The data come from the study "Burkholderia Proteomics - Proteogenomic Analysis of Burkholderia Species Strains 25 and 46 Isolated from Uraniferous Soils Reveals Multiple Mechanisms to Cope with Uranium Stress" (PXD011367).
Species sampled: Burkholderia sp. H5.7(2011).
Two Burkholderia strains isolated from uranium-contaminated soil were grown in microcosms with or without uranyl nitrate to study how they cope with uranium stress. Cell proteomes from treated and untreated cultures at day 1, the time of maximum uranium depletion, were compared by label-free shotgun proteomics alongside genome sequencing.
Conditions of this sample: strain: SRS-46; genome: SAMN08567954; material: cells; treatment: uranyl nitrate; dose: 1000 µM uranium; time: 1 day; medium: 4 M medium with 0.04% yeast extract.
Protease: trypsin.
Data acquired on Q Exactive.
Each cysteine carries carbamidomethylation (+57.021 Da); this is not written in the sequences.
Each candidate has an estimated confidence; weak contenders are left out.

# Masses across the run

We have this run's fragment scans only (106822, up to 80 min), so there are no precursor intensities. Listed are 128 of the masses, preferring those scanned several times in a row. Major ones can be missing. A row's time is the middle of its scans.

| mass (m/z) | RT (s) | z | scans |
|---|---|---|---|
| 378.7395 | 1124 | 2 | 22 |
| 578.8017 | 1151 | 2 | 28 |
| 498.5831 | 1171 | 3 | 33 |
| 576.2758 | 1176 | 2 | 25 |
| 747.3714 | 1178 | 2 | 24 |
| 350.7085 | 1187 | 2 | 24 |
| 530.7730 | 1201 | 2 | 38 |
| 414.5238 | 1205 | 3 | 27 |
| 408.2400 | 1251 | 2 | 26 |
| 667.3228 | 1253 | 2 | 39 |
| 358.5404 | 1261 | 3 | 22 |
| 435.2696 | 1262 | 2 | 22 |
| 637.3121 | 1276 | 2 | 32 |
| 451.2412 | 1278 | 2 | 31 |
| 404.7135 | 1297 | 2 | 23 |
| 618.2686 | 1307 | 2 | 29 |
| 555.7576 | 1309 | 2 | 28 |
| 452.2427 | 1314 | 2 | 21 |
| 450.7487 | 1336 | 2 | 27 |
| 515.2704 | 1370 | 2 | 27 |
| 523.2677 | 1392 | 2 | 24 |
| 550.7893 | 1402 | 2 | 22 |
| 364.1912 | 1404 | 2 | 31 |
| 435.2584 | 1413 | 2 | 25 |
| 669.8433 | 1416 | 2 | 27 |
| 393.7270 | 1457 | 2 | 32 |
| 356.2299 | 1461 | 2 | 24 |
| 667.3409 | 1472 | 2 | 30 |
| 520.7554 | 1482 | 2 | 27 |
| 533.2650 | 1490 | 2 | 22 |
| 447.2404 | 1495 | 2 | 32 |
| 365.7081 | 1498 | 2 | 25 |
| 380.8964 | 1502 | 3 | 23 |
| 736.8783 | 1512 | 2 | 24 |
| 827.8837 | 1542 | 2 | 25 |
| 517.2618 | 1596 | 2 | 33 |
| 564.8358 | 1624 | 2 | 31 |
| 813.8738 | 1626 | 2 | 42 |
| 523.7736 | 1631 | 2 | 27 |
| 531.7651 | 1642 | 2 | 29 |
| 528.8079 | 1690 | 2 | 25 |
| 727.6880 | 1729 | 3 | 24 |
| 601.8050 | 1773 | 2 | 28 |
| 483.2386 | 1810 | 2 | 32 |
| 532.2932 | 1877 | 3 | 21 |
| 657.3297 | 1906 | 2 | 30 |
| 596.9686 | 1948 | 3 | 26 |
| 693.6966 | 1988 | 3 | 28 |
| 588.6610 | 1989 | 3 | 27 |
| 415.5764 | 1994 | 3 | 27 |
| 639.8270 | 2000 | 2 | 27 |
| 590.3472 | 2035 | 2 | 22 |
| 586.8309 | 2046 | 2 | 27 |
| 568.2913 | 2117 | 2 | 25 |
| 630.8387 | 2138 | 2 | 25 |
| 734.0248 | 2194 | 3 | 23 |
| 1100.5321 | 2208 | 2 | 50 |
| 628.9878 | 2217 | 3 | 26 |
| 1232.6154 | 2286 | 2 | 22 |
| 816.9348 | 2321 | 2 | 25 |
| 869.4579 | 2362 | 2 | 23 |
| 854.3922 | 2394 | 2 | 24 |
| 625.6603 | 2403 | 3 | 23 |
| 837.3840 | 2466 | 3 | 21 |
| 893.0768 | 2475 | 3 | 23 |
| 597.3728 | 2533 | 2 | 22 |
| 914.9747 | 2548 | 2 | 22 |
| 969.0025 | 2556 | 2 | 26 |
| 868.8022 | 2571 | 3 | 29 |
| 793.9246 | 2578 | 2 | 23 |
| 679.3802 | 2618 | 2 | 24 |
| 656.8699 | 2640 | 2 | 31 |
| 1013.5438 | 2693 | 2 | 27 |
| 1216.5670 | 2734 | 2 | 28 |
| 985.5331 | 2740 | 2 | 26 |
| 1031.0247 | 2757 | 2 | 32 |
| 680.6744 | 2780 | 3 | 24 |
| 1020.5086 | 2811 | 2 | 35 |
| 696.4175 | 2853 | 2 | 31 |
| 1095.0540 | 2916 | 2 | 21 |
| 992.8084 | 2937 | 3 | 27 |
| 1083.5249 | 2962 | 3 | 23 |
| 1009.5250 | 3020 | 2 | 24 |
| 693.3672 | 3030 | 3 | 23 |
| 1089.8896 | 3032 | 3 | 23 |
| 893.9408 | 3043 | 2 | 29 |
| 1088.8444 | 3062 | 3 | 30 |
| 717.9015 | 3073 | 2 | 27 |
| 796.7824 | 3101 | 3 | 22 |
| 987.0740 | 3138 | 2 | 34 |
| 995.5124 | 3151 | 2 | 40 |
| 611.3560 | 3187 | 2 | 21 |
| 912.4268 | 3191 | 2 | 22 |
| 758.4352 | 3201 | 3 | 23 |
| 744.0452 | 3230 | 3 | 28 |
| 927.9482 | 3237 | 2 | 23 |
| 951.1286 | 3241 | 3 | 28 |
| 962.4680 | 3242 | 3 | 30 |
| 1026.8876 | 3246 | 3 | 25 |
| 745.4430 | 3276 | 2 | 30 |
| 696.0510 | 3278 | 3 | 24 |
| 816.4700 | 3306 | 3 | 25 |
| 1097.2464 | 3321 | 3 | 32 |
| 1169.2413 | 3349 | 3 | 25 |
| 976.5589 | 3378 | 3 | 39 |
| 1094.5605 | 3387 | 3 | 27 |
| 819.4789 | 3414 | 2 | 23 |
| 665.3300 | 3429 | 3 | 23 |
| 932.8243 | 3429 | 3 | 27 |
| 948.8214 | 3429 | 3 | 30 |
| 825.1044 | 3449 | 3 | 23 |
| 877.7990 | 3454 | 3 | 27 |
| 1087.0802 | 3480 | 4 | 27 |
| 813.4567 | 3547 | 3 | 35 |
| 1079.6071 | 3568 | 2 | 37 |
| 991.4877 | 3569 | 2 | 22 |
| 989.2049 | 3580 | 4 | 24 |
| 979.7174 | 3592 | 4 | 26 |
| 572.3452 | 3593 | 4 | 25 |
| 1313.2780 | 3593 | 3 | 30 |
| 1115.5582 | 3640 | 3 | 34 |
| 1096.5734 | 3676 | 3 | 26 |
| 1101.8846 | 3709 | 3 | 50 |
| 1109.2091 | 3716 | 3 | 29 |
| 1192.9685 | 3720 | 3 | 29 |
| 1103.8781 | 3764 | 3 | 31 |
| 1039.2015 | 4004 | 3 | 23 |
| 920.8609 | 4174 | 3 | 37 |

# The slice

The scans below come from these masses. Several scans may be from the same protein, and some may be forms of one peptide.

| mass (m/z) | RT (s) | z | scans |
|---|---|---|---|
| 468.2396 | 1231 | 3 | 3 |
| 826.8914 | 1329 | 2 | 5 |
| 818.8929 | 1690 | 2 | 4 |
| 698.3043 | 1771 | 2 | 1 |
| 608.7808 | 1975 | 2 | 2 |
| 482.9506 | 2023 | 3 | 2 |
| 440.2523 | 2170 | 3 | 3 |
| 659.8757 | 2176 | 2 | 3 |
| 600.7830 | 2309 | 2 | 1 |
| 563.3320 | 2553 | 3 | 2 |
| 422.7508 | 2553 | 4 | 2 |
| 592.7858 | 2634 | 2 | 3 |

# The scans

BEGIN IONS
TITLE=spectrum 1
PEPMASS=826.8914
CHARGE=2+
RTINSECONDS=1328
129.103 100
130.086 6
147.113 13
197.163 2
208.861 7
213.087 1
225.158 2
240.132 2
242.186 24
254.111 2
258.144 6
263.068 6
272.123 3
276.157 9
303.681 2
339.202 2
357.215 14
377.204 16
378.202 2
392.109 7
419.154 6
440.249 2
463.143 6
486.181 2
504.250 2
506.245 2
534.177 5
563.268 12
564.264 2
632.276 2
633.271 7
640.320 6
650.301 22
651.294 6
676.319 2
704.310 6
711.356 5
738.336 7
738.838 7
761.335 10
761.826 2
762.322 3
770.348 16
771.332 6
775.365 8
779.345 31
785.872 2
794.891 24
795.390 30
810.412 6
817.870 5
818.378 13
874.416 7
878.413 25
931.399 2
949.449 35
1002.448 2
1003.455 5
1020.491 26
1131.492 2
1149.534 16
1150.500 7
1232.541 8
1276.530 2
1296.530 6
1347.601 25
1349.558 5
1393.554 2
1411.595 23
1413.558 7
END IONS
Ion assignments:
  147.113 y1 +K
  276.157 y2 +E
  377.204 y3 +T
  506.245 y4 +E
  563.268 y5 +G
  650.301 y6 +S
  779.345 y7 +E
  878.413 y8 +V
  949.449 y9 +A
  1020.491 y10 +A
  1149.534 y11 +E
  1411.595 y13 +DM[Oxidation]
  770.348 y14++ +K
  242.186 b2 +LK
  357.215 b3 +D
  504.250 b4 +M[Oxidation]
  775.365 b7 +EAA
  129.103 y1-H2O
  130.086 y1-NH3
  258.144 y2-H2O
  633.271 y6-NH3
  761.335 y7-H2O
  762.322 y7-NH3
  1003.455 y10-NH3
  1347.601 y13-CH4SO
  225.158 b2-NH3
  339.202 b3-H2O
  440.249 b4-CH4SO
  794.891 precursor-CH4SO++
  818.378 precursor-NH3++
  272.123 int(EAA)
  795.390 precursor-CH4SO++ isotope
Top candidate: LKDM[Oxidation]EAAVESGETEK
Chance of being right: 99%
From: Small ribosomal subunit protein uS2 (rpsB, A0A0A5M4J9, Burkholderia cepacia)

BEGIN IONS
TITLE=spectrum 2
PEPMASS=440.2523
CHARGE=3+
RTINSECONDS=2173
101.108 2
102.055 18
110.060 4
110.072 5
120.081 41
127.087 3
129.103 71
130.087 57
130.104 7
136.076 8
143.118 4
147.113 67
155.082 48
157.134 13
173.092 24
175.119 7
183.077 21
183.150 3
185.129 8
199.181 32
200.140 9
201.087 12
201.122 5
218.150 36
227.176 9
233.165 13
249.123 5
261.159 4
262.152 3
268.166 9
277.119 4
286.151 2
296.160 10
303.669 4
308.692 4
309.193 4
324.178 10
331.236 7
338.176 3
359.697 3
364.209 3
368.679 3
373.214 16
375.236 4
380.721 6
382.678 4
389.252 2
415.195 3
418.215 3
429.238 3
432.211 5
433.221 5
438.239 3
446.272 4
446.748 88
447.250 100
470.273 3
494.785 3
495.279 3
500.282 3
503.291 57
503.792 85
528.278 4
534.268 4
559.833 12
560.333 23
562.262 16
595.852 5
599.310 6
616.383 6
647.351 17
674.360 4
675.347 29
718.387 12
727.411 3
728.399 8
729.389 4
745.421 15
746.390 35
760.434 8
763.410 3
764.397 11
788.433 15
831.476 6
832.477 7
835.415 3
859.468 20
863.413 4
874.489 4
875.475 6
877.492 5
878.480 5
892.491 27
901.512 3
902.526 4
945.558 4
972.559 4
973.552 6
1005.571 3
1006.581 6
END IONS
Ion assignments:
  147.113 y1 +K
  218.150 y2 +A
  331.236 y3 +I
  616.383 y5 +RE
  308.692 y5++
  745.421 y6 +E
  373.214 y6++
  892.491 y7 +F
  446.748 y7++
  1005.571 y8 +L
  503.291 y8++
  559.833 y9++ +L
  201.087 b2 +EA
  859.468 b7
  129.103 y1-H2O
  130.087 y1-NH3
  200.140 y2-H2O
  201.122 y2-NH3
  727.411 y6-H2O
  728.399 y6-NH3
  364.209 y6-H2O++
  438.239 y7-NH3++
  183.077 b2-H2O
  296.160 b3-H2O
  102.055 a1
  173.092 a2
  831.476 a7
  157.134 int(AL-CO)
  185.129 int(AL)
  199.181 int(LL-CO)
  227.176 int(LL)
  233.165 int(LF-CO)
  249.123 int(FE-CO)
  261.159 int(LF)
  277.119 int(FE)
  286.151 int(ER)
  415.195 int(ERE)
  433.221 int(FER)
  470.273 int(REIA)
  528.278 int(EREI)
  562.262 int(FERE)
  101.108 Imm-K
  120.081 Imm-F
  130.104 y1-H2O isotope
  447.250 y7++ isotope
Top candidate: EALLFEREIAK
Chance of being right: 99%
From: Small ribosomal subunit protein uS2 (rpsB, A0A0A5M4J9, Burkholderia cepacia)

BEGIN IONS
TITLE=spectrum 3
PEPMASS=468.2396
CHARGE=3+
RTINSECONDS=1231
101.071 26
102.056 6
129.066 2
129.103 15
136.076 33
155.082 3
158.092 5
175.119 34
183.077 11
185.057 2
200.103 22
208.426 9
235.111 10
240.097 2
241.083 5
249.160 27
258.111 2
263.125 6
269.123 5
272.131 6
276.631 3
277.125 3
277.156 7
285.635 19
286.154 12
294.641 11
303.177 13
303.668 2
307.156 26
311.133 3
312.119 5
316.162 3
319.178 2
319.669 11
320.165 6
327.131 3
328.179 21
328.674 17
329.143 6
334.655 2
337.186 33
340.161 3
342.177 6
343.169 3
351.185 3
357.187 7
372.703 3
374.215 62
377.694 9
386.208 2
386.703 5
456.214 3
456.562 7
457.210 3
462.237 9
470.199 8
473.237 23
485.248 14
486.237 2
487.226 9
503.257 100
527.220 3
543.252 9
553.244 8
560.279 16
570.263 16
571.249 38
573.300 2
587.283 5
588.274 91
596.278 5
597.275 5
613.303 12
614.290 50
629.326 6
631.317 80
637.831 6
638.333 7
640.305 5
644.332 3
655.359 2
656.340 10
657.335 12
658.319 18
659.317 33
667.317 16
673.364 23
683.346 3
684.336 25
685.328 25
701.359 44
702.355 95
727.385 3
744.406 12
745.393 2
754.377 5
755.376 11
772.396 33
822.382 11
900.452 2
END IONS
Ion assignments:
  175.119 y1 +R
  303.177 y2 +Q
  374.215 y3 +A
  503.257 y4 +E
  631.317 y5 +Q
  316.162 y5++
  702.355 y6 +A
  637.831 y11++
  487.226 b4
  588.274 b5 +T
  294.641 b5++
  701.359 b6 +I
  351.185 b6++
  772.396 b7 +A
  386.703 b7++
  900.452 b8 +Q
  158.092 y1-NH3
  286.154 y2-NH3
  357.187 y3-NH3
  485.248 y4-H2O
  613.303 y5-H2O
  614.290 y5-NH3
  307.156 y5-H2O++
  685.328 y6-NH3
  343.169 y6-NH3++
  470.199 b4-NH3
  235.111 b4-H2O++
  570.263 b5-H2O
  571.249 b5-NH3
  285.635 b5-H2O++
  683.346 b6-H2O
  684.336 b6-NH3
  342.177 b6-H2O++
  755.376 b7-NH3
  377.694 b7-H2O++
  101.071 a1
  560.279 a5
  673.364 a6
  462.237 precursor-H2O+++
  200.103 int(AQ)
  240.097 int(QE-H2O)
  258.111 int(QE)
  102.056 Imm-E
  638.333 y11++ isotope
Top candidate: QSRDTIAQEAQR
Chance of being right: 99%
From: Small ribosomal subunit protein uS2 (rpsB, A0A0A5M4J9, Burkholderia cepacia)

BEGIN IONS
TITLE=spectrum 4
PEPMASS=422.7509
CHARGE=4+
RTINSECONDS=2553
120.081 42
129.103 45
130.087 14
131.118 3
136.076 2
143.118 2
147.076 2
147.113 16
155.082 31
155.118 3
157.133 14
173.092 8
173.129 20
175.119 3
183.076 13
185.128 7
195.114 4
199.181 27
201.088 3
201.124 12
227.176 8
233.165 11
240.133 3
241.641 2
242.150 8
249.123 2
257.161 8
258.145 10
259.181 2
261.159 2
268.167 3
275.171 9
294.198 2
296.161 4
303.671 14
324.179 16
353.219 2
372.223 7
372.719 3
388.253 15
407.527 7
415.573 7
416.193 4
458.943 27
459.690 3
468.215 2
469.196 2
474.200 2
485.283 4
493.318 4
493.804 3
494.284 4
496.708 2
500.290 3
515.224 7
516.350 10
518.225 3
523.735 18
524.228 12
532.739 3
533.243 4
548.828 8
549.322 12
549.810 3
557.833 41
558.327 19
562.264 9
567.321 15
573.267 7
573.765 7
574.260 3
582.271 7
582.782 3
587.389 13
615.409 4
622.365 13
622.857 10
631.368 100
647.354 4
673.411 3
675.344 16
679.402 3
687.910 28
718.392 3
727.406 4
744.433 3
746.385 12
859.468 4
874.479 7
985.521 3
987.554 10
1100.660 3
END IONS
Compared with scan 2, this peptide measures about 369.24 Da heavier. Shared peaks include scan 2's b2, b7 and y1. Moved by the same mass, divided by the ion's charge: scan 2's y2 to 587.389 (y5 here), y6++ to 557.833 (y9++ here), y7++ to 631.368 (y10++ here), y8++ to 687.910 (y11++ here).
Ion assignments:
  147.113 y1 +K
  275.171 y2 +Q
  388.253 y3 +L
  516.350 y4 +K
  587.389 y5 +A
  294.198 y5++
  557.833 y9++
  372.223 y9+++
  631.368 y10++ +F
  687.910 y11++ +L
  458.943 y11+++
  201.088 b2 +EA
  859.468 b7
  129.103 y1-H2O
  130.087 y1-NH3
  257.161 y2-H2O
  258.145 y2-NH3
  548.828 y9-H2O++
  549.322 y9-NH3++
  622.365 y10-H2O++
  622.857 y10-NH3++
  679.402 y11-NH3++
  183.076 b2-H2O
  296.161 b3-H2O
  173.092 a2
  157.133 int(AL-CO)
  185.128 int(AL)
  199.181 int(LL-CO)
  227.176 int(LL)
  233.165 int(LF-CO)
  242.150 int(LQ)
  261.159 int(LF)
  562.264 int(FERE)
  120.081 Imm-F
Top candidate: EALLFEREIAKLQK
Chance of being right: 99%
From: Small ribosomal subunit protein uS2 (rpsB, A0A0A5M4J9, Burkholderia cepacia)

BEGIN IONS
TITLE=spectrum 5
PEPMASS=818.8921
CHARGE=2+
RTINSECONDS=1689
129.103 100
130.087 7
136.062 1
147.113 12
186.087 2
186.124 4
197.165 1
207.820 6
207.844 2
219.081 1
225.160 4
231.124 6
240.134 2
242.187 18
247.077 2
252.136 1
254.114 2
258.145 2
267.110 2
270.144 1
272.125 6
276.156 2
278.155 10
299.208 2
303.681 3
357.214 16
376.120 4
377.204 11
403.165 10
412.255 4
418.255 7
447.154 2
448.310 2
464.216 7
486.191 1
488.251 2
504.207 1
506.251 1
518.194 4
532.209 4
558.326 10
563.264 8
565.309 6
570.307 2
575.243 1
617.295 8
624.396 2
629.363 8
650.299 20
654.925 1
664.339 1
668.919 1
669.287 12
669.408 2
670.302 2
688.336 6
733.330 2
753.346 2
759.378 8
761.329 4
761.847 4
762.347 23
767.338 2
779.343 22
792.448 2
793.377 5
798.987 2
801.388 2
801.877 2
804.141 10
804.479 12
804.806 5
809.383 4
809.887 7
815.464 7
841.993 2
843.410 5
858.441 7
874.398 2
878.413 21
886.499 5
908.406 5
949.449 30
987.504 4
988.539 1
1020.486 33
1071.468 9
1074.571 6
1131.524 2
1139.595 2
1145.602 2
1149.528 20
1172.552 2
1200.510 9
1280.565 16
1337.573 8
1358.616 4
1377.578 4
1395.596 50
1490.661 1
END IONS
Compared with scan 1, the neutral mass is about 16.00 Da lighter. The peaks in common include that scan's y4, y5, y6, y7, y8, y9, y10 and y11. Shifted by that mass, divided by the ion's charge: scan 1's b4 to 488.251, b7 to 759.378, y13 to 1395.596, y14++ to 762.347.
Ion assignments:
  147.113 y1 +K
  276.156 y2 +E
  377.204 y3 +T
  506.251 y4 +E
  563.264 y5 +G
  650.299 y6 +S
  779.343 y7 +E
  878.413 y8 +V
  949.449 y9 +A
  1020.486 y10 +A
  1149.528 y11 +E
  1280.565 y12 +M
  1395.596 y13 +D
  762.347 y14++ +K
  242.187 b2 +LK
  357.214 b3 +D
  488.251 b4 +M
  617.295 b5 +E
  688.336 b6 +A
  759.378 b7 +A
  858.441 b8 +V
  1131.524 b11 +ESG
  1490.661 b14 +ETE
  129.103 y1-H2O
  130.087 y1-NH3
  258.145 y2-H2O
  761.329 y7-H2O
  1377.578 y13-H2O
  753.346 y14-H2O++
  225.160 b2-NH3
  809.887 precursor-H2O++
  219.081 int(DM-CO)
  247.077 int(DM)
  254.114 int(EAA-H2O)
  272.125 int(EAA)
  376.120 int(DME)
  403.165 int(MEAA)
  447.154 int(DMEA)
Top candidate: LKDMEAAVESGETEK
Chance of being right: 99%
From: Small ribosomal subunit protein uS2 (rpsB, A0A0A5M4J9, Burkholderia cepacia)

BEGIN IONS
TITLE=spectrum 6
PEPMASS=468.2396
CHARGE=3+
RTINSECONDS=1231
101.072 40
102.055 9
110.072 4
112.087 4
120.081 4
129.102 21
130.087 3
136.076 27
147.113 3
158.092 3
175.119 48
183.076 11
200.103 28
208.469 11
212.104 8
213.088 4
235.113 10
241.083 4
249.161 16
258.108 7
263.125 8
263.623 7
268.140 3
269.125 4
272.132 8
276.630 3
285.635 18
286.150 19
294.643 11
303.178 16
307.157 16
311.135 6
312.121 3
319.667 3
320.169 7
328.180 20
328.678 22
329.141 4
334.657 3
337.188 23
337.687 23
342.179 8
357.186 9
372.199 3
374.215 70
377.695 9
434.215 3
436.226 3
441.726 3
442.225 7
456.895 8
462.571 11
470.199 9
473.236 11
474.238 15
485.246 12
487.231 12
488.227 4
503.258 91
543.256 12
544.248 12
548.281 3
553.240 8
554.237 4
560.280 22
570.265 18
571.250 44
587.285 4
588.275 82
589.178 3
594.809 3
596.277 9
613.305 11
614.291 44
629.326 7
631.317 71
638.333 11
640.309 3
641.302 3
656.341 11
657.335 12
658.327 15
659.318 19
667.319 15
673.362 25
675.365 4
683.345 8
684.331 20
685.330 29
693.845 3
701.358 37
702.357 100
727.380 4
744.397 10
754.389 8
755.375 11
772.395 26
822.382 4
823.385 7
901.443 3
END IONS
Same precursor as scan 3 and at about the same time. Recurring here: scan 3's b6, b7, y1, y2, y3, y4, y5 and y6.
Ion assignments:
  175.119 y1 +R
  303.178 y2 +Q
  374.215 y3 +A
  503.258 y4 +E
  631.317 y5 +Q
  702.357 y6 +A
  372.199 b3 +QSR
  487.231 b4 +D
  588.275 b5 +T
  294.643 b5++
  701.358 b6 +I
  772.395 b7 +A
  158.092 y1-NH3
  286.150 y2-NH3
  357.186 y3-NH3
  485.246 y4-H2O
  613.305 y5-H2O
  614.291 y5-NH3
  307.157 y5-H2O++
  685.330 y6-NH3
  470.199 b4-NH3
  235.113 b4-H2O++
  570.265 b5-H2O
  571.250 b5-NH3
  285.635 b5-H2O++
  683.345 b6-H2O
  684.331 b6-NH3
  342.179 b6-H2O++
  754.389 b7-H2O
  755.375 b7-NH3
  377.695 b7-H2O++
  441.726 b8-H2O++
  101.072 a1
  560.280 a5
  673.362 a6
  744.397 a7
  200.103 int(AQ)
  258.108 int(QE)
  102.055 Imm-E
  112.087 Imm-R-NH3
Top candidate: QSRDTIAQEAQR
Chance of being right: 99%
From: Small ribosomal subunit protein uS2 (rpsB, A0A0A5M4J9, Burkholderia cepacia)

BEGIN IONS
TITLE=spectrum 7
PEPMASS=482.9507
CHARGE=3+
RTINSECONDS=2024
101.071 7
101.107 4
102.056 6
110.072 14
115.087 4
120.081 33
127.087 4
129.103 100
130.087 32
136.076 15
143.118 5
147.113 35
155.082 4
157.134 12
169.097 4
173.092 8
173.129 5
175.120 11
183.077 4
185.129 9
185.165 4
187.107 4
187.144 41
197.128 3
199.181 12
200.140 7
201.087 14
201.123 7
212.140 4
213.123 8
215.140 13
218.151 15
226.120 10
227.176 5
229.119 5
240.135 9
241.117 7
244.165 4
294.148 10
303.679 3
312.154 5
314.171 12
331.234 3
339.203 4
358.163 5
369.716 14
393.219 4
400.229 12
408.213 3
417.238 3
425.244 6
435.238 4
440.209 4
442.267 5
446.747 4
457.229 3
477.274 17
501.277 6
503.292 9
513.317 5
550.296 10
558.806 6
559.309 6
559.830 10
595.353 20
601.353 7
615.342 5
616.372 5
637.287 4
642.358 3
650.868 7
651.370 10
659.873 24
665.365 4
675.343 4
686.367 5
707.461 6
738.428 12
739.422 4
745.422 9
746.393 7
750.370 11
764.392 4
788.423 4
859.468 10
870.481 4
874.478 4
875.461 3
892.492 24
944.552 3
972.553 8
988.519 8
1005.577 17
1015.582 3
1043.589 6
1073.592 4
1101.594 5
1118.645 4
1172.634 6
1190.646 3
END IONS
Relative to scan 2, the neutral mass is about 128.10 Da heavier. Recurring here: that scan's y3, y5, y6, y7, y7++, y8, y8++ and y9++.
Ion assignments:
  147.113 y1 +K
  218.151 y2 +A
  331.234 y3 +I
  616.372 y5 +RE
  745.422 y6 +E
  892.492 y7 +F
  446.747 y7++
  1005.577 y8 +L
  503.292 y8++
  559.830 y9++ +L
  595.353 y10++ +A
  659.873 y11++ +E
  442.267 b4
  558.806 b9++
  615.342 b10++ +I
  650.868 b11++ +A
  129.103 y1-H2O
  130.087 y1-NH3
  200.140 y2-H2O
  201.123 y2-NH3
  874.478 y7-H2O
  875.461 y7-NH3
  240.135 b2-H2O
  241.117 b2-NH3
  312.154 b3-NH3
  425.244 b4-NH3
  213.123 b4-NH3++
  550.296 b9-NH3++
  642.358 b11-NH3++
  101.107 a1
  477.274 precursor-NH3+++
  314.171 int(EAL)
  102.056 Imm-E
  120.081 Imm-F
  559.309 b9++ isotope
  651.370 b11++ isotope
Top candidate: KEALLFEREIAK
Chance of being right: 99%
From: Small ribosomal subunit protein uS2 (rpsB, A0A0A5M4J9, Burkholderia cepacia)

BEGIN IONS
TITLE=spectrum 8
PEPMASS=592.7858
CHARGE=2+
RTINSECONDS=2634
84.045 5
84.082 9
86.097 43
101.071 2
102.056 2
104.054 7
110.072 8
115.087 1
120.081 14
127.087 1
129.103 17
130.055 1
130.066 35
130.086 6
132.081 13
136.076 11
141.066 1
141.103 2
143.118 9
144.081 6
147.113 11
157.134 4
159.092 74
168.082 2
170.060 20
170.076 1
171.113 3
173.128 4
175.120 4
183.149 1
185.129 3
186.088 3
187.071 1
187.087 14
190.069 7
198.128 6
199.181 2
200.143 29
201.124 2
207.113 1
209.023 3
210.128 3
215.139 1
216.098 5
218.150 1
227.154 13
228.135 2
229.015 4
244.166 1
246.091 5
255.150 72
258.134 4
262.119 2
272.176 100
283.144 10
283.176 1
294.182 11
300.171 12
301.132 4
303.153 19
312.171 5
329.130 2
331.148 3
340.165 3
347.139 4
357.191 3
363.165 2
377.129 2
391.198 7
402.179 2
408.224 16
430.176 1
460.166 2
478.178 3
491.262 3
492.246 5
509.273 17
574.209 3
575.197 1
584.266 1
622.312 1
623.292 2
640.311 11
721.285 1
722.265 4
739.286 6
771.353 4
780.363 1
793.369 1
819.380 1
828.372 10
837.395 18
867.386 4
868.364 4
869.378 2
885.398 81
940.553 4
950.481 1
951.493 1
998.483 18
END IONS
Ion assignments:
  147.113 y1 +K
  294.182 y2 +F
  408.224 y3 +N
  509.273 y4 +T
  640.311 y5 +M
  771.353 y6 +M
  828.372 y7 +G
  885.398 y8 +G
  998.483 y9 +L
  300.171 b2 +WL
  357.191 b3 +G
  129.103 y1-H2O
  130.086 y1-NH3
  391.198 y3-NH3
  491.262 y4-H2O
  492.246 y4-NH3
  623.292 y5-NH3
  867.386 y8-H2O
  868.364 y8-NH3
  272.176 a2
  584.266 precursor-NH3++
  143.118 int(LG-CO)
  171.113 int(LG)
  216.098 int(TN)
  228.135 int(LGG)
  246.091 int(GGM)
  262.119 int(NF)
  329.130 int(MTN-H2O)
  347.139 int(MTN)
  363.165 int(TNF)
  377.129 int(GGMM)
  478.178 int(MMTN)
  84.082 Imm-K-NH3
  86.097 Imm-L/I
  104.054 Imm-M
  120.081 Imm-F
  159.092 Imm-W
Top candidate: WLGGMMTNFK
Chance of being right: 99%
From: Small ribosomal subunit protein uS2 (rpsB, A0A0A5M4J9, Burkholderia cepacia)

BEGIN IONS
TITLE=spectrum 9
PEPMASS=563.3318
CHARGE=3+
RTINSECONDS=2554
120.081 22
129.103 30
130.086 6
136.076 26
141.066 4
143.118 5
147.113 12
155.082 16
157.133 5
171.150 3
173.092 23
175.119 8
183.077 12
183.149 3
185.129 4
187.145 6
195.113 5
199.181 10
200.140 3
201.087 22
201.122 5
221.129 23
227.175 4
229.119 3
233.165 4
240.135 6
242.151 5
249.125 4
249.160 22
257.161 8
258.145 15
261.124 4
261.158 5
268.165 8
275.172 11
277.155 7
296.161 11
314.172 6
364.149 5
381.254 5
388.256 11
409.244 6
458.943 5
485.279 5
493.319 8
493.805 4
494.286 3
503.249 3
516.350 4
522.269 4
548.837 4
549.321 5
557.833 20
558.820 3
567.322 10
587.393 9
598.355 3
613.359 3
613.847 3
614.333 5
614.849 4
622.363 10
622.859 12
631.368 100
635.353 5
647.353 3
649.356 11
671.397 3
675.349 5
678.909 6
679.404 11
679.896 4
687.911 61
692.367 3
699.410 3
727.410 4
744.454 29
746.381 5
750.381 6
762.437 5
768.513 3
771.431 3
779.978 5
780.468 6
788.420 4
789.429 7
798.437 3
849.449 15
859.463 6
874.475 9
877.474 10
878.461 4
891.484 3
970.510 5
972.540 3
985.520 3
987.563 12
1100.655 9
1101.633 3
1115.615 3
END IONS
Same neutral mass as scan 4, at another charge and at about the same time. The peaks in common include that scan's y2, y3, y4, y5, y9++, y10++, y11++ and y11+++.
Ion assignments:
  147.113 y1 +K
  275.172 y2 +Q
  388.256 y3 +L
  516.350 y4 +K
  587.393 y5 +A
  557.833 y9++
  631.368 y10++ +F
  687.911 y11++ +L
  458.943 y11+++
  744.454 y12++ +L
  779.978 y13++ +A
  201.087 b2 +EA
  314.172 b3 +L
  859.463 b7
  129.103 y1-H2O
  130.086 y1-NH3
  257.161 y2-H2O
  258.145 y2-NH3
  549.321 y9-NH3++
  622.363 y10-H2O++
  622.859 y10-NH3++
  678.909 y11-H2O++
  183.077 b2-H2O
  296.161 b3-H2O
  409.244 b4-H2O
  762.437 b13-H2O++
  173.092 a2
  157.133 int(AL-CO)
  185.129 int(AL)
  199.181 int(LL-CO)
  200.140 int(AK)
  227.175 int(LL)
  233.165 int(LF-CO)
  242.151 int(LQ)
  261.158 int(LF)
  120.081 Imm-F
Top candidate: EALLFEREIAKLQK
Chance of being right: 99%
From: Small ribosomal subunit protein uS2 (rpsB, A0A0A5M4J9, Burkholderia cepacia)

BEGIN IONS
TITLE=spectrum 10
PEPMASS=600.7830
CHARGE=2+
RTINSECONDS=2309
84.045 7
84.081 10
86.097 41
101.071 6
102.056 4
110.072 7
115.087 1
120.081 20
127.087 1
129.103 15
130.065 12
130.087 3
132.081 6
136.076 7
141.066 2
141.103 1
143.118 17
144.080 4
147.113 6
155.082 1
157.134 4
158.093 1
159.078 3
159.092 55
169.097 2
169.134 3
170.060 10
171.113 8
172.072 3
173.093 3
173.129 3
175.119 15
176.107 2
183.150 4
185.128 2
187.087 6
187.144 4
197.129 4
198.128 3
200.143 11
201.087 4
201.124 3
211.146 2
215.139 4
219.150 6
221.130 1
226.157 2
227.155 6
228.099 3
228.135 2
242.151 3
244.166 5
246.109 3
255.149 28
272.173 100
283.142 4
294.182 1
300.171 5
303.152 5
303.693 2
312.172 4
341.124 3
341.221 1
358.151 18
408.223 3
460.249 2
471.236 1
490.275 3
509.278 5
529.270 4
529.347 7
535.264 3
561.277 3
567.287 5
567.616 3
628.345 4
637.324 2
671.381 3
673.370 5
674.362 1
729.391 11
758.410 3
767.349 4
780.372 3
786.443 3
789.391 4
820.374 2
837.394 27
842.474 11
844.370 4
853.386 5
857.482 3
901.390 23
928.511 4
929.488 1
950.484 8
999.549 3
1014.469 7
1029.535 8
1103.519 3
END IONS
Relative to scan 8, the neutral mass is about 15.99 Da heavier. Shared peaks include that scan's b2, y1, y2, y3 and y4. Moved by the same mass: scan 8's y7 to 844.370, y8 to 901.390, y9 to 1014.469.
Ion assignments:
  147.113 y1 +K
  294.182 y2 +F
  408.223 y3 +N
  509.278 y4 +T
  844.370 y7 +GMM[Oxidation]
  901.390 y8 +G
  1014.469 y9 +L
  300.171 b2 +WL
  129.103 y1-H2O
  130.087 y1-NH3
  780.372 y7-CH4SO
  837.394 y8-CH4SO
  950.484 y9-CH4SO
  272.173 a2
  228.135 int(LGG)
  84.081 Imm-K-NH3
  86.097 Imm-L/I
  120.081 Imm-F
  159.092 Imm-W
Top candidate: WLGGMM[Oxidation]TNFK
Chance of being right: 60%
Runners-up: WLGGM[Oxidation]MTNFK - 35%
From: Small ribosomal subunit protein uS2 (rpsB, A0A0A5M4J9, Burkholderia cepacia)
Likely also present: NGWLTVAADPR [z=2] - b2 172.072, y1 175.119, b3 358.151, b4 471.236, y5 529.270, y6 628.345, y7 729.391, y8 842.474

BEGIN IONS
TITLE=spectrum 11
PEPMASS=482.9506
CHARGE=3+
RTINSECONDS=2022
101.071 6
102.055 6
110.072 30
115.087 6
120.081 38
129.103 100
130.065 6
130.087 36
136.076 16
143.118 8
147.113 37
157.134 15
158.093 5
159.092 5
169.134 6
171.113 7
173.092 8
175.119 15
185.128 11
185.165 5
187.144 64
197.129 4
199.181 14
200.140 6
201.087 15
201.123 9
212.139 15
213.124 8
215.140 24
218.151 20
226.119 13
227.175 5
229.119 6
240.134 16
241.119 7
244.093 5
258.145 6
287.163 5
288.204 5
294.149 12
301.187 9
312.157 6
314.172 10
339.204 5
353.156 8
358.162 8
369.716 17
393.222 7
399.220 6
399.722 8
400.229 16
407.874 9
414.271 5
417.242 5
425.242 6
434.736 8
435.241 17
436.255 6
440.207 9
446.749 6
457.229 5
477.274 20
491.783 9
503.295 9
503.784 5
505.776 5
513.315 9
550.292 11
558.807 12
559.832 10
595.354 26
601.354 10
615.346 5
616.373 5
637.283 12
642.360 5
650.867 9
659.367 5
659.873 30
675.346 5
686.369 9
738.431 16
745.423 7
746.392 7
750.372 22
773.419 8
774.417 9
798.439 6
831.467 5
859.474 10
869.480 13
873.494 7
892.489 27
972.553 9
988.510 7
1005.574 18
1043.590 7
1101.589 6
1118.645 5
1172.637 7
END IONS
Same precursor as scan 7 and at about the same time. Shared peaks include scan 7's y6, y7, y7++, y8, y8++, y9++, y10++ and y11++.
Ion assignments:
  147.113 y1 +K
  218.151 y2 +A
  616.373 y5 +REI
  745.423 y6 +E
  892.489 y7 +F
  446.749 y7++
  1005.574 y8 +L
  503.295 y8++
  559.832 y9++ +L
  595.354 y10++ +A
  659.873 y11++ +E
  258.145 b2 +KE
  831.467 b7
  558.807 b9++ +RE
  615.346 b10++ +I
  650.867 b11++ +A
  129.103 y1-H2O
  130.087 y1-NH3
  200.140 y2-H2O
  201.123 y2-NH3
  240.134 b2-H2O
  241.119 b2-NH3
  312.157 b3-NH3
  425.242 b4-NH3
  213.124 b4-NH3++
  550.292 b9-NH3++
  642.360 b11-NH3++
  301.187 a3
  477.274 precursor-NH3+++
  314.172 int(EAL)
  102.055 Imm-E
  120.081 Imm-F
Top candidate: KEALLFEREIAK
Chance of being right: 99%
From: Small ribosomal subunit protein uS2 (rpsB, A0A0A5M4J9, Burkholderia cepacia)

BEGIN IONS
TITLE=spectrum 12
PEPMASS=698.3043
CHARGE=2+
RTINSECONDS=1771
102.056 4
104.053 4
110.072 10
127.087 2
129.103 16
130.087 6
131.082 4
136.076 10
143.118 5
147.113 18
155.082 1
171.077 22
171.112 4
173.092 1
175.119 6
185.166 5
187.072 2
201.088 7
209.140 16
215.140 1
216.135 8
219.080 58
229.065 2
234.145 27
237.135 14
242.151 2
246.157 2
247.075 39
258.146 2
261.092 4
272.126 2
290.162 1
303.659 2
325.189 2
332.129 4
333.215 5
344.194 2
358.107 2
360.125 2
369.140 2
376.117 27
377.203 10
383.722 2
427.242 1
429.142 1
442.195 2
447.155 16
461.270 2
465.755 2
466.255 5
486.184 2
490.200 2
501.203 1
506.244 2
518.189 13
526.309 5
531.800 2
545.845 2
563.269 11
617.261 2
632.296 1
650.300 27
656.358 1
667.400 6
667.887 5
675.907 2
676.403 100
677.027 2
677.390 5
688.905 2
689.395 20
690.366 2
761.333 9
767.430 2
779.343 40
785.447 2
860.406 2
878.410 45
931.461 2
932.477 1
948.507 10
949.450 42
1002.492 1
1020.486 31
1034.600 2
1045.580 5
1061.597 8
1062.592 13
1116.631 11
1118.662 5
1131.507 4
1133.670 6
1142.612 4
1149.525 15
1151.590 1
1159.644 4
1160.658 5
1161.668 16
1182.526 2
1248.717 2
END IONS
Compared with scan 5, this peptide measures about 241.18 Da lighter. Recurring here: scan 5's y4, y5, y6, y7, y8, y9, y10 and y11. Shifted by that mass: scan 5's b4 to 247.075 (b2 here), b5 to 376.117 (b3 here), b6 to 447.155 (b4 here), b7 to 518.189 (b5 here), b8 to 617.261 (b6 here).
Ion assignments:
  147.113 y1 +K
  377.203 y3 +TE
  506.244 y4 +E
  563.269 y5 +G
  650.300 y6 +S
  779.343 y7 +E
  878.410 y8 +V
  949.450 y9 +A
  1020.486 y10 +A
  1149.525 y11 +E
  247.075 b2 +DM
  376.117 b3 +E
  447.155 b4 +A
  518.189 b5 +A
  617.261 b6 +V
  129.103 y1-H2O
  130.087 y1-NH3
  258.146 y2-H2O
  761.333 y7-H2O
  860.406 y8-H2O
  229.065 b2-H2O
  358.107 b3-H2O
  429.142 b4-H2O
  219.080 a2
  490.200 a5
  143.118 int(AV-CO)
  171.112 int(AV)
  173.092 int(EA-CO)
  187.072 int(GE)
  201.088 int(EA)
  242.151 int(AAV)
  261.092 int(ME)
  272.126 int(EAA)
  332.129 int(MEA)
  102.056 Imm-E
  104.053 Imm-M
Top candidate: DMEAAVESGETEK
Chance of being right: 99%
From: Small ribosomal subunit protein uS2 (rpsB, A0A0A5M4J9, Burkholderia cepacia)

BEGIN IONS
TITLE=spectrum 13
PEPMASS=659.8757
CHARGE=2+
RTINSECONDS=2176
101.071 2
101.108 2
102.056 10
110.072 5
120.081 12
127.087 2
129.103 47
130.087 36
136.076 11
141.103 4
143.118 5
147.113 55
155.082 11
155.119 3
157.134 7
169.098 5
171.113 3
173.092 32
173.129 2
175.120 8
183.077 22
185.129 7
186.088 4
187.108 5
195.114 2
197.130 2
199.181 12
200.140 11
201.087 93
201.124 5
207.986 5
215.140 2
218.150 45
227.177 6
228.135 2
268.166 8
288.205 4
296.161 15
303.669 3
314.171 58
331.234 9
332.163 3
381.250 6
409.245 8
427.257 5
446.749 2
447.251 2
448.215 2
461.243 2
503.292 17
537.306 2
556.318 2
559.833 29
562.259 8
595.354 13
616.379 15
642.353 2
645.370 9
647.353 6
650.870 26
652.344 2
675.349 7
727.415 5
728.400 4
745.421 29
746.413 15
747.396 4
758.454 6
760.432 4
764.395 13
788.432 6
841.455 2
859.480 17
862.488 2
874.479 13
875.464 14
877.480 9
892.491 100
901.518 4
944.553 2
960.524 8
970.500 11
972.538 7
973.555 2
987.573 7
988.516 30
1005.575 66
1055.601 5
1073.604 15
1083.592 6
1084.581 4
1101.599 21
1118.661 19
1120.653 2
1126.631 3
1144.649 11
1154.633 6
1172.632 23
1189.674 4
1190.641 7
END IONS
Same neutral mass as scan 2, in a different charge state and at about the same time. The peaks in common include scan 2's y3, y5, y6, y7, y7++, y8, y8++ and y9++.
Ion assignments:
  147.113 y1 +K
  218.150 y2 +A
  331.234 y3 +I
  616.379 y5 +RE
  745.421 y6 +E
  892.491 y7 +F
  446.749 y7++
  1005.575 y8 +L
  503.292 y8++
  1118.661 y9 +L
  559.833 y9++
  595.354 y10++ +A
  201.087 b2 +EA
  314.171 b3 +L
  427.257 b4 +L
  988.516 b8
  1101.599 b9 +I
  1172.632 b10 +A
  129.103 y1-H2O
  130.087 y1-NH3
  200.140 y2-H2O
  201.124 y2-NH3
  727.415 y6-H2O
  728.400 y6-NH3
  874.479 y7-H2O
  875.464 y7-NH3
  987.573 y8-H2O
  183.077 b2-H2O
  296.161 b3-H2O
  409.245 b4-H2O
  556.318 b5-H2O
  841.455 b7-H2O
  970.500 b8-H2O
  1083.592 b9-H2O
  1154.633 b10-H2O
  102.056 a1
  173.092 a2
  1073.604 a9
  650.870 precursor-H2O++
  157.134 int(AL-CO)
  185.129 int(AL)
  199.181 int(LL-CO)
  227.177 int(LL)
  562.259 int(FERE)
  101.108 Imm-K
  120.081 Imm-F
Top candidate: EALLFEREIAK
Chance of being right: 99%
From: Small ribosomal subunit protein uS2 (rpsB, A0A0A5M4J9, Burkholderia cepacia)

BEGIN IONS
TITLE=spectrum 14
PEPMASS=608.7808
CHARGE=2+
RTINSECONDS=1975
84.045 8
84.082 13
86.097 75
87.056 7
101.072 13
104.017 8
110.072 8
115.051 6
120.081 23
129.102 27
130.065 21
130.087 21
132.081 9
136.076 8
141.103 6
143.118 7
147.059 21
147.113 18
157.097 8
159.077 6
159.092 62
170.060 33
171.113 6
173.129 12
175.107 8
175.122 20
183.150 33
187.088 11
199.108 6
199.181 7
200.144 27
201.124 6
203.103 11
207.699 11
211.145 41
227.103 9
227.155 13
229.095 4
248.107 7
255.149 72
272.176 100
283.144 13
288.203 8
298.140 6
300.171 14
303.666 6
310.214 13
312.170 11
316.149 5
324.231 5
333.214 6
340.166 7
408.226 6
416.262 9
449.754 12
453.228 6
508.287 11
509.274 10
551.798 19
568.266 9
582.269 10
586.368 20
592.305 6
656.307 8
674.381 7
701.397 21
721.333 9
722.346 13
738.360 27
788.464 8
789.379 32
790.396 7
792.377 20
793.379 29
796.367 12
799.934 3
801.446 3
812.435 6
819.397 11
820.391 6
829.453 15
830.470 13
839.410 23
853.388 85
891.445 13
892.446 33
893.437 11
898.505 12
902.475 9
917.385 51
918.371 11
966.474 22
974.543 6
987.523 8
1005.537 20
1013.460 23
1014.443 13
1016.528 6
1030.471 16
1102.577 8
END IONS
Relative to scan 8, the neutral mass is about 31.99 Da heavier. Recurring here: that scan's b2, y1, y3 and y4. Moved by the same mass: scan 8's y8 to 917.385, y9 to 1030.471.
Ion assignments:
  147.113 y1 +K
  408.226 y3 +NF
  509.274 y4 +T
  656.307 y5 +M[Oxidation]
  917.385 y8 +GGM[Oxidation]
  1030.471 y9 +L
  300.171 b2 +WL
  129.102 y1-H2O
  130.087 y1-NH3
  592.305 y5-CH4SO
  796.367 y7-CH4SO
  853.388 y8-CH4SO
  966.474 y9-CH4SO
  272.176 a2
  84.082 Imm-K-NH3
  86.097 Imm-L/I
  87.056 Imm-N
  120.081 Imm-F
  159.092 Imm-W
Top candidate: WLGGM[Oxidation]M[Oxidation]TNFK
Chance of being right: 99%
From: Small ribosomal subunit protein uS2 (rpsB, A0A0A5M4J9, Burkholderia cepacia)

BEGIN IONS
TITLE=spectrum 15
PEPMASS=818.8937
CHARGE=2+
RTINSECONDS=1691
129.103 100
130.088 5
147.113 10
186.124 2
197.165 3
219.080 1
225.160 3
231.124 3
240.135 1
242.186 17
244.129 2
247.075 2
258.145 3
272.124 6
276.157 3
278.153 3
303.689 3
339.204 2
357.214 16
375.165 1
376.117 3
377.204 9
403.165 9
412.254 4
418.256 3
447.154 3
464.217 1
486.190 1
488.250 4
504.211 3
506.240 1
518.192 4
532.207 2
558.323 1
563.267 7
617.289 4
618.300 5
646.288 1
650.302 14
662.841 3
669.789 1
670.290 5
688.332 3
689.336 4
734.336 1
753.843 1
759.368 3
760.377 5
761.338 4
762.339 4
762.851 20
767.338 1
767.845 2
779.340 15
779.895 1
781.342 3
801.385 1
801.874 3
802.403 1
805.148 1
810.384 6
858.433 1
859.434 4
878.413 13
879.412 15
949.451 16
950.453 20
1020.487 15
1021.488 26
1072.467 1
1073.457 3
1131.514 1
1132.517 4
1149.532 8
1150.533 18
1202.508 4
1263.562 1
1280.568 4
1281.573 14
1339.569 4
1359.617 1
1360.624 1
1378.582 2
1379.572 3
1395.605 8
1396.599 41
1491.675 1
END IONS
The same precursor as scan 5 and at about the same time. Shared peaks include scan 5's y7, y8, y9, y10, y11, y12, y13 and y14++.
Ion assignments:
  147.113 y1 +K
  276.157 y2 +E
  377.204 y3 +T
  506.240 y4 +E
  563.267 y5 +G
  650.302 y6 +S
  779.340 y7 +E
  878.413 y8 +V
  949.451 y9 +A
  1020.487 y10 +A
  1149.532 y11 +E
  1280.568 y12 +M
  1395.605 y13 +D
  762.339 y14++ +K
  242.186 b2 +LK
  357.214 b3 +D
  488.250 b4 +M
  617.289 b5 +E
  688.332 b6 +A
  759.368 b7 +A
  858.433 b8 +V
  1131.514 b11 +ESG
  129.103 y1-H2O
  130.088 y1-NH3
  258.145 y2-H2O
  761.338 y7-H2O
  1132.517 y11-NH3
  1263.562 y12-NH3
  1378.582 y13-NH3
  753.843 y14-NH3++
  225.160 b2-NH3
  339.204 b3-H2O
  810.384 precursor-NH3++
  272.124 int(EAA)
  376.117 int(DME)
  403.165 int(MEAA)
  447.154 int(DMEA)
  504.211 int(KDME)
  879.412 y8 isotope
Top candidate: LKDMEAAVESGETEK
Chance of being right: 99%
From: Small ribosomal subunit protein uS2 (rpsB, A0A0A5M4J9, Burkholderia cepacia)

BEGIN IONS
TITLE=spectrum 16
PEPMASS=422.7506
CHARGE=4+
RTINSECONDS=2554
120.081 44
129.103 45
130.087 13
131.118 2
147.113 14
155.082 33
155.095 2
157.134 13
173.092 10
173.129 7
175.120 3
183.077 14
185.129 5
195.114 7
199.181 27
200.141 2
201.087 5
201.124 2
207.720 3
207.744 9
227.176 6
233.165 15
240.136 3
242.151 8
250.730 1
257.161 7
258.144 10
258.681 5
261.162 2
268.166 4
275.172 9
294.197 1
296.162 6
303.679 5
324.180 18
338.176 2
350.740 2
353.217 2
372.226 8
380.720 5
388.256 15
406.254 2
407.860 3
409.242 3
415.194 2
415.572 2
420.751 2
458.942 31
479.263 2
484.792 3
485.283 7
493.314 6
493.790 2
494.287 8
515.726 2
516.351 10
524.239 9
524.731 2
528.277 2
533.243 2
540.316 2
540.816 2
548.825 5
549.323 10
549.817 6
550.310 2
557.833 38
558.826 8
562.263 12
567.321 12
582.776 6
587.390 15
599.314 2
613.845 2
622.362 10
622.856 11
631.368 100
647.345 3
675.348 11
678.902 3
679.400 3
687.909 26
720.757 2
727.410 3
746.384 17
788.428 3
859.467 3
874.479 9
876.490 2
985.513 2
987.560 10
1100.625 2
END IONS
The same neutral mass as scan 9, at another charge and at about the same time. The peaks in common include scan 9's y2, y3, y4, y5, y9++, y10++, y11++ and y11+++.
Ion assignments:
  147.113 y1 +K
  275.172 y2 +Q
  388.256 y3 +L
  516.351 y4 +K
  258.681 y4++
  587.390 y5 +A
  294.197 y5++
  350.740 y6++ +I
  493.314 y8++ +RE
  557.833 y9++ +E
  372.226 y9+++
  631.368 y10++ +F
  687.909 y11++ +L
  458.942 y11+++
  201.087 b2 +EA
  859.467 b7
  129.103 y1-H2O
  130.087 y1-NH3
  257.161 y2-H2O
  258.144 y2-NH3
  406.254 y7-H2O++
  548.825 y9-H2O++
  549.323 y9-NH3++
  622.362 y10-H2O++
  622.856 y10-NH3++
  678.902 y11-H2O++
  679.400 y11-NH3++
  183.077 b2-H2O
  296.162 b3-H2O
  409.242 b4-H2O
  173.092 a2
  157.134 int(AL-CO)
  185.129 int(AL)
  199.181 int(LL-CO)
  200.141 int(AK)
  227.176 int(LL)
  233.165 int(LF-CO)
  242.151 int(LQ)
  261.162 int(LF)
  415.194 int(ERE)
  528.277 int(EREI)
  562.263 int(FERE)
  120.081 Imm-F
Top candidate: EALLFEREIAKLQK
Chance of being right: 99%
From: Small ribosomal subunit protein uS2 (rpsB, A0A0A5M4J9, Burkholderia cepacia)

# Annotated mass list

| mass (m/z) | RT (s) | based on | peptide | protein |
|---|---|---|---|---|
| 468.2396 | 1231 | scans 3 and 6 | QSRDTIAQEAQR | rpsB |
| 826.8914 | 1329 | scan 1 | LKDM[Oxidation]EAAVESGETEK | rpsB |
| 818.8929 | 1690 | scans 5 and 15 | LKDMEAAVESGETEK | rpsB |
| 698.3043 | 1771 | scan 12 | DMEAAVESGETEK | rpsB |
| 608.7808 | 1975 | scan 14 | WLGGM[Oxidation]M[Oxidation]TNFK | rpsB |
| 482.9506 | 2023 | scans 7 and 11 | KEALLFEREIAK | rpsB |
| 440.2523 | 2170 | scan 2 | EALLFEREIAK | rpsB |
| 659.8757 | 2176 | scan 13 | EALLFEREIAK | rpsB |
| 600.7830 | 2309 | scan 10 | WLGGMM[Oxidation]TNFK (site uncertain) | rpsB |
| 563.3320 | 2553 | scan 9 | EALLFEREIAKLQK | rpsB |
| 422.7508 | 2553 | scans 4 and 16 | EALLFEREIAKLQK | rpsB |
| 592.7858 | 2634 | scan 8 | WLGGMMTNFK | rpsB |

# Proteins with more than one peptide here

- Scans 1, 2, 3, 4, 5, 6, 7, 8, 9, 10, 11, 12, 13, 14, 15 and 16: 7 peptides of Small ribosomal subunit protein uS2 (rpsB, A0A0A5M4J9, Burkholderia cepacia). These scans cover residues 74-85, 95-104, 113-127 and 131-145 of its 246 residues.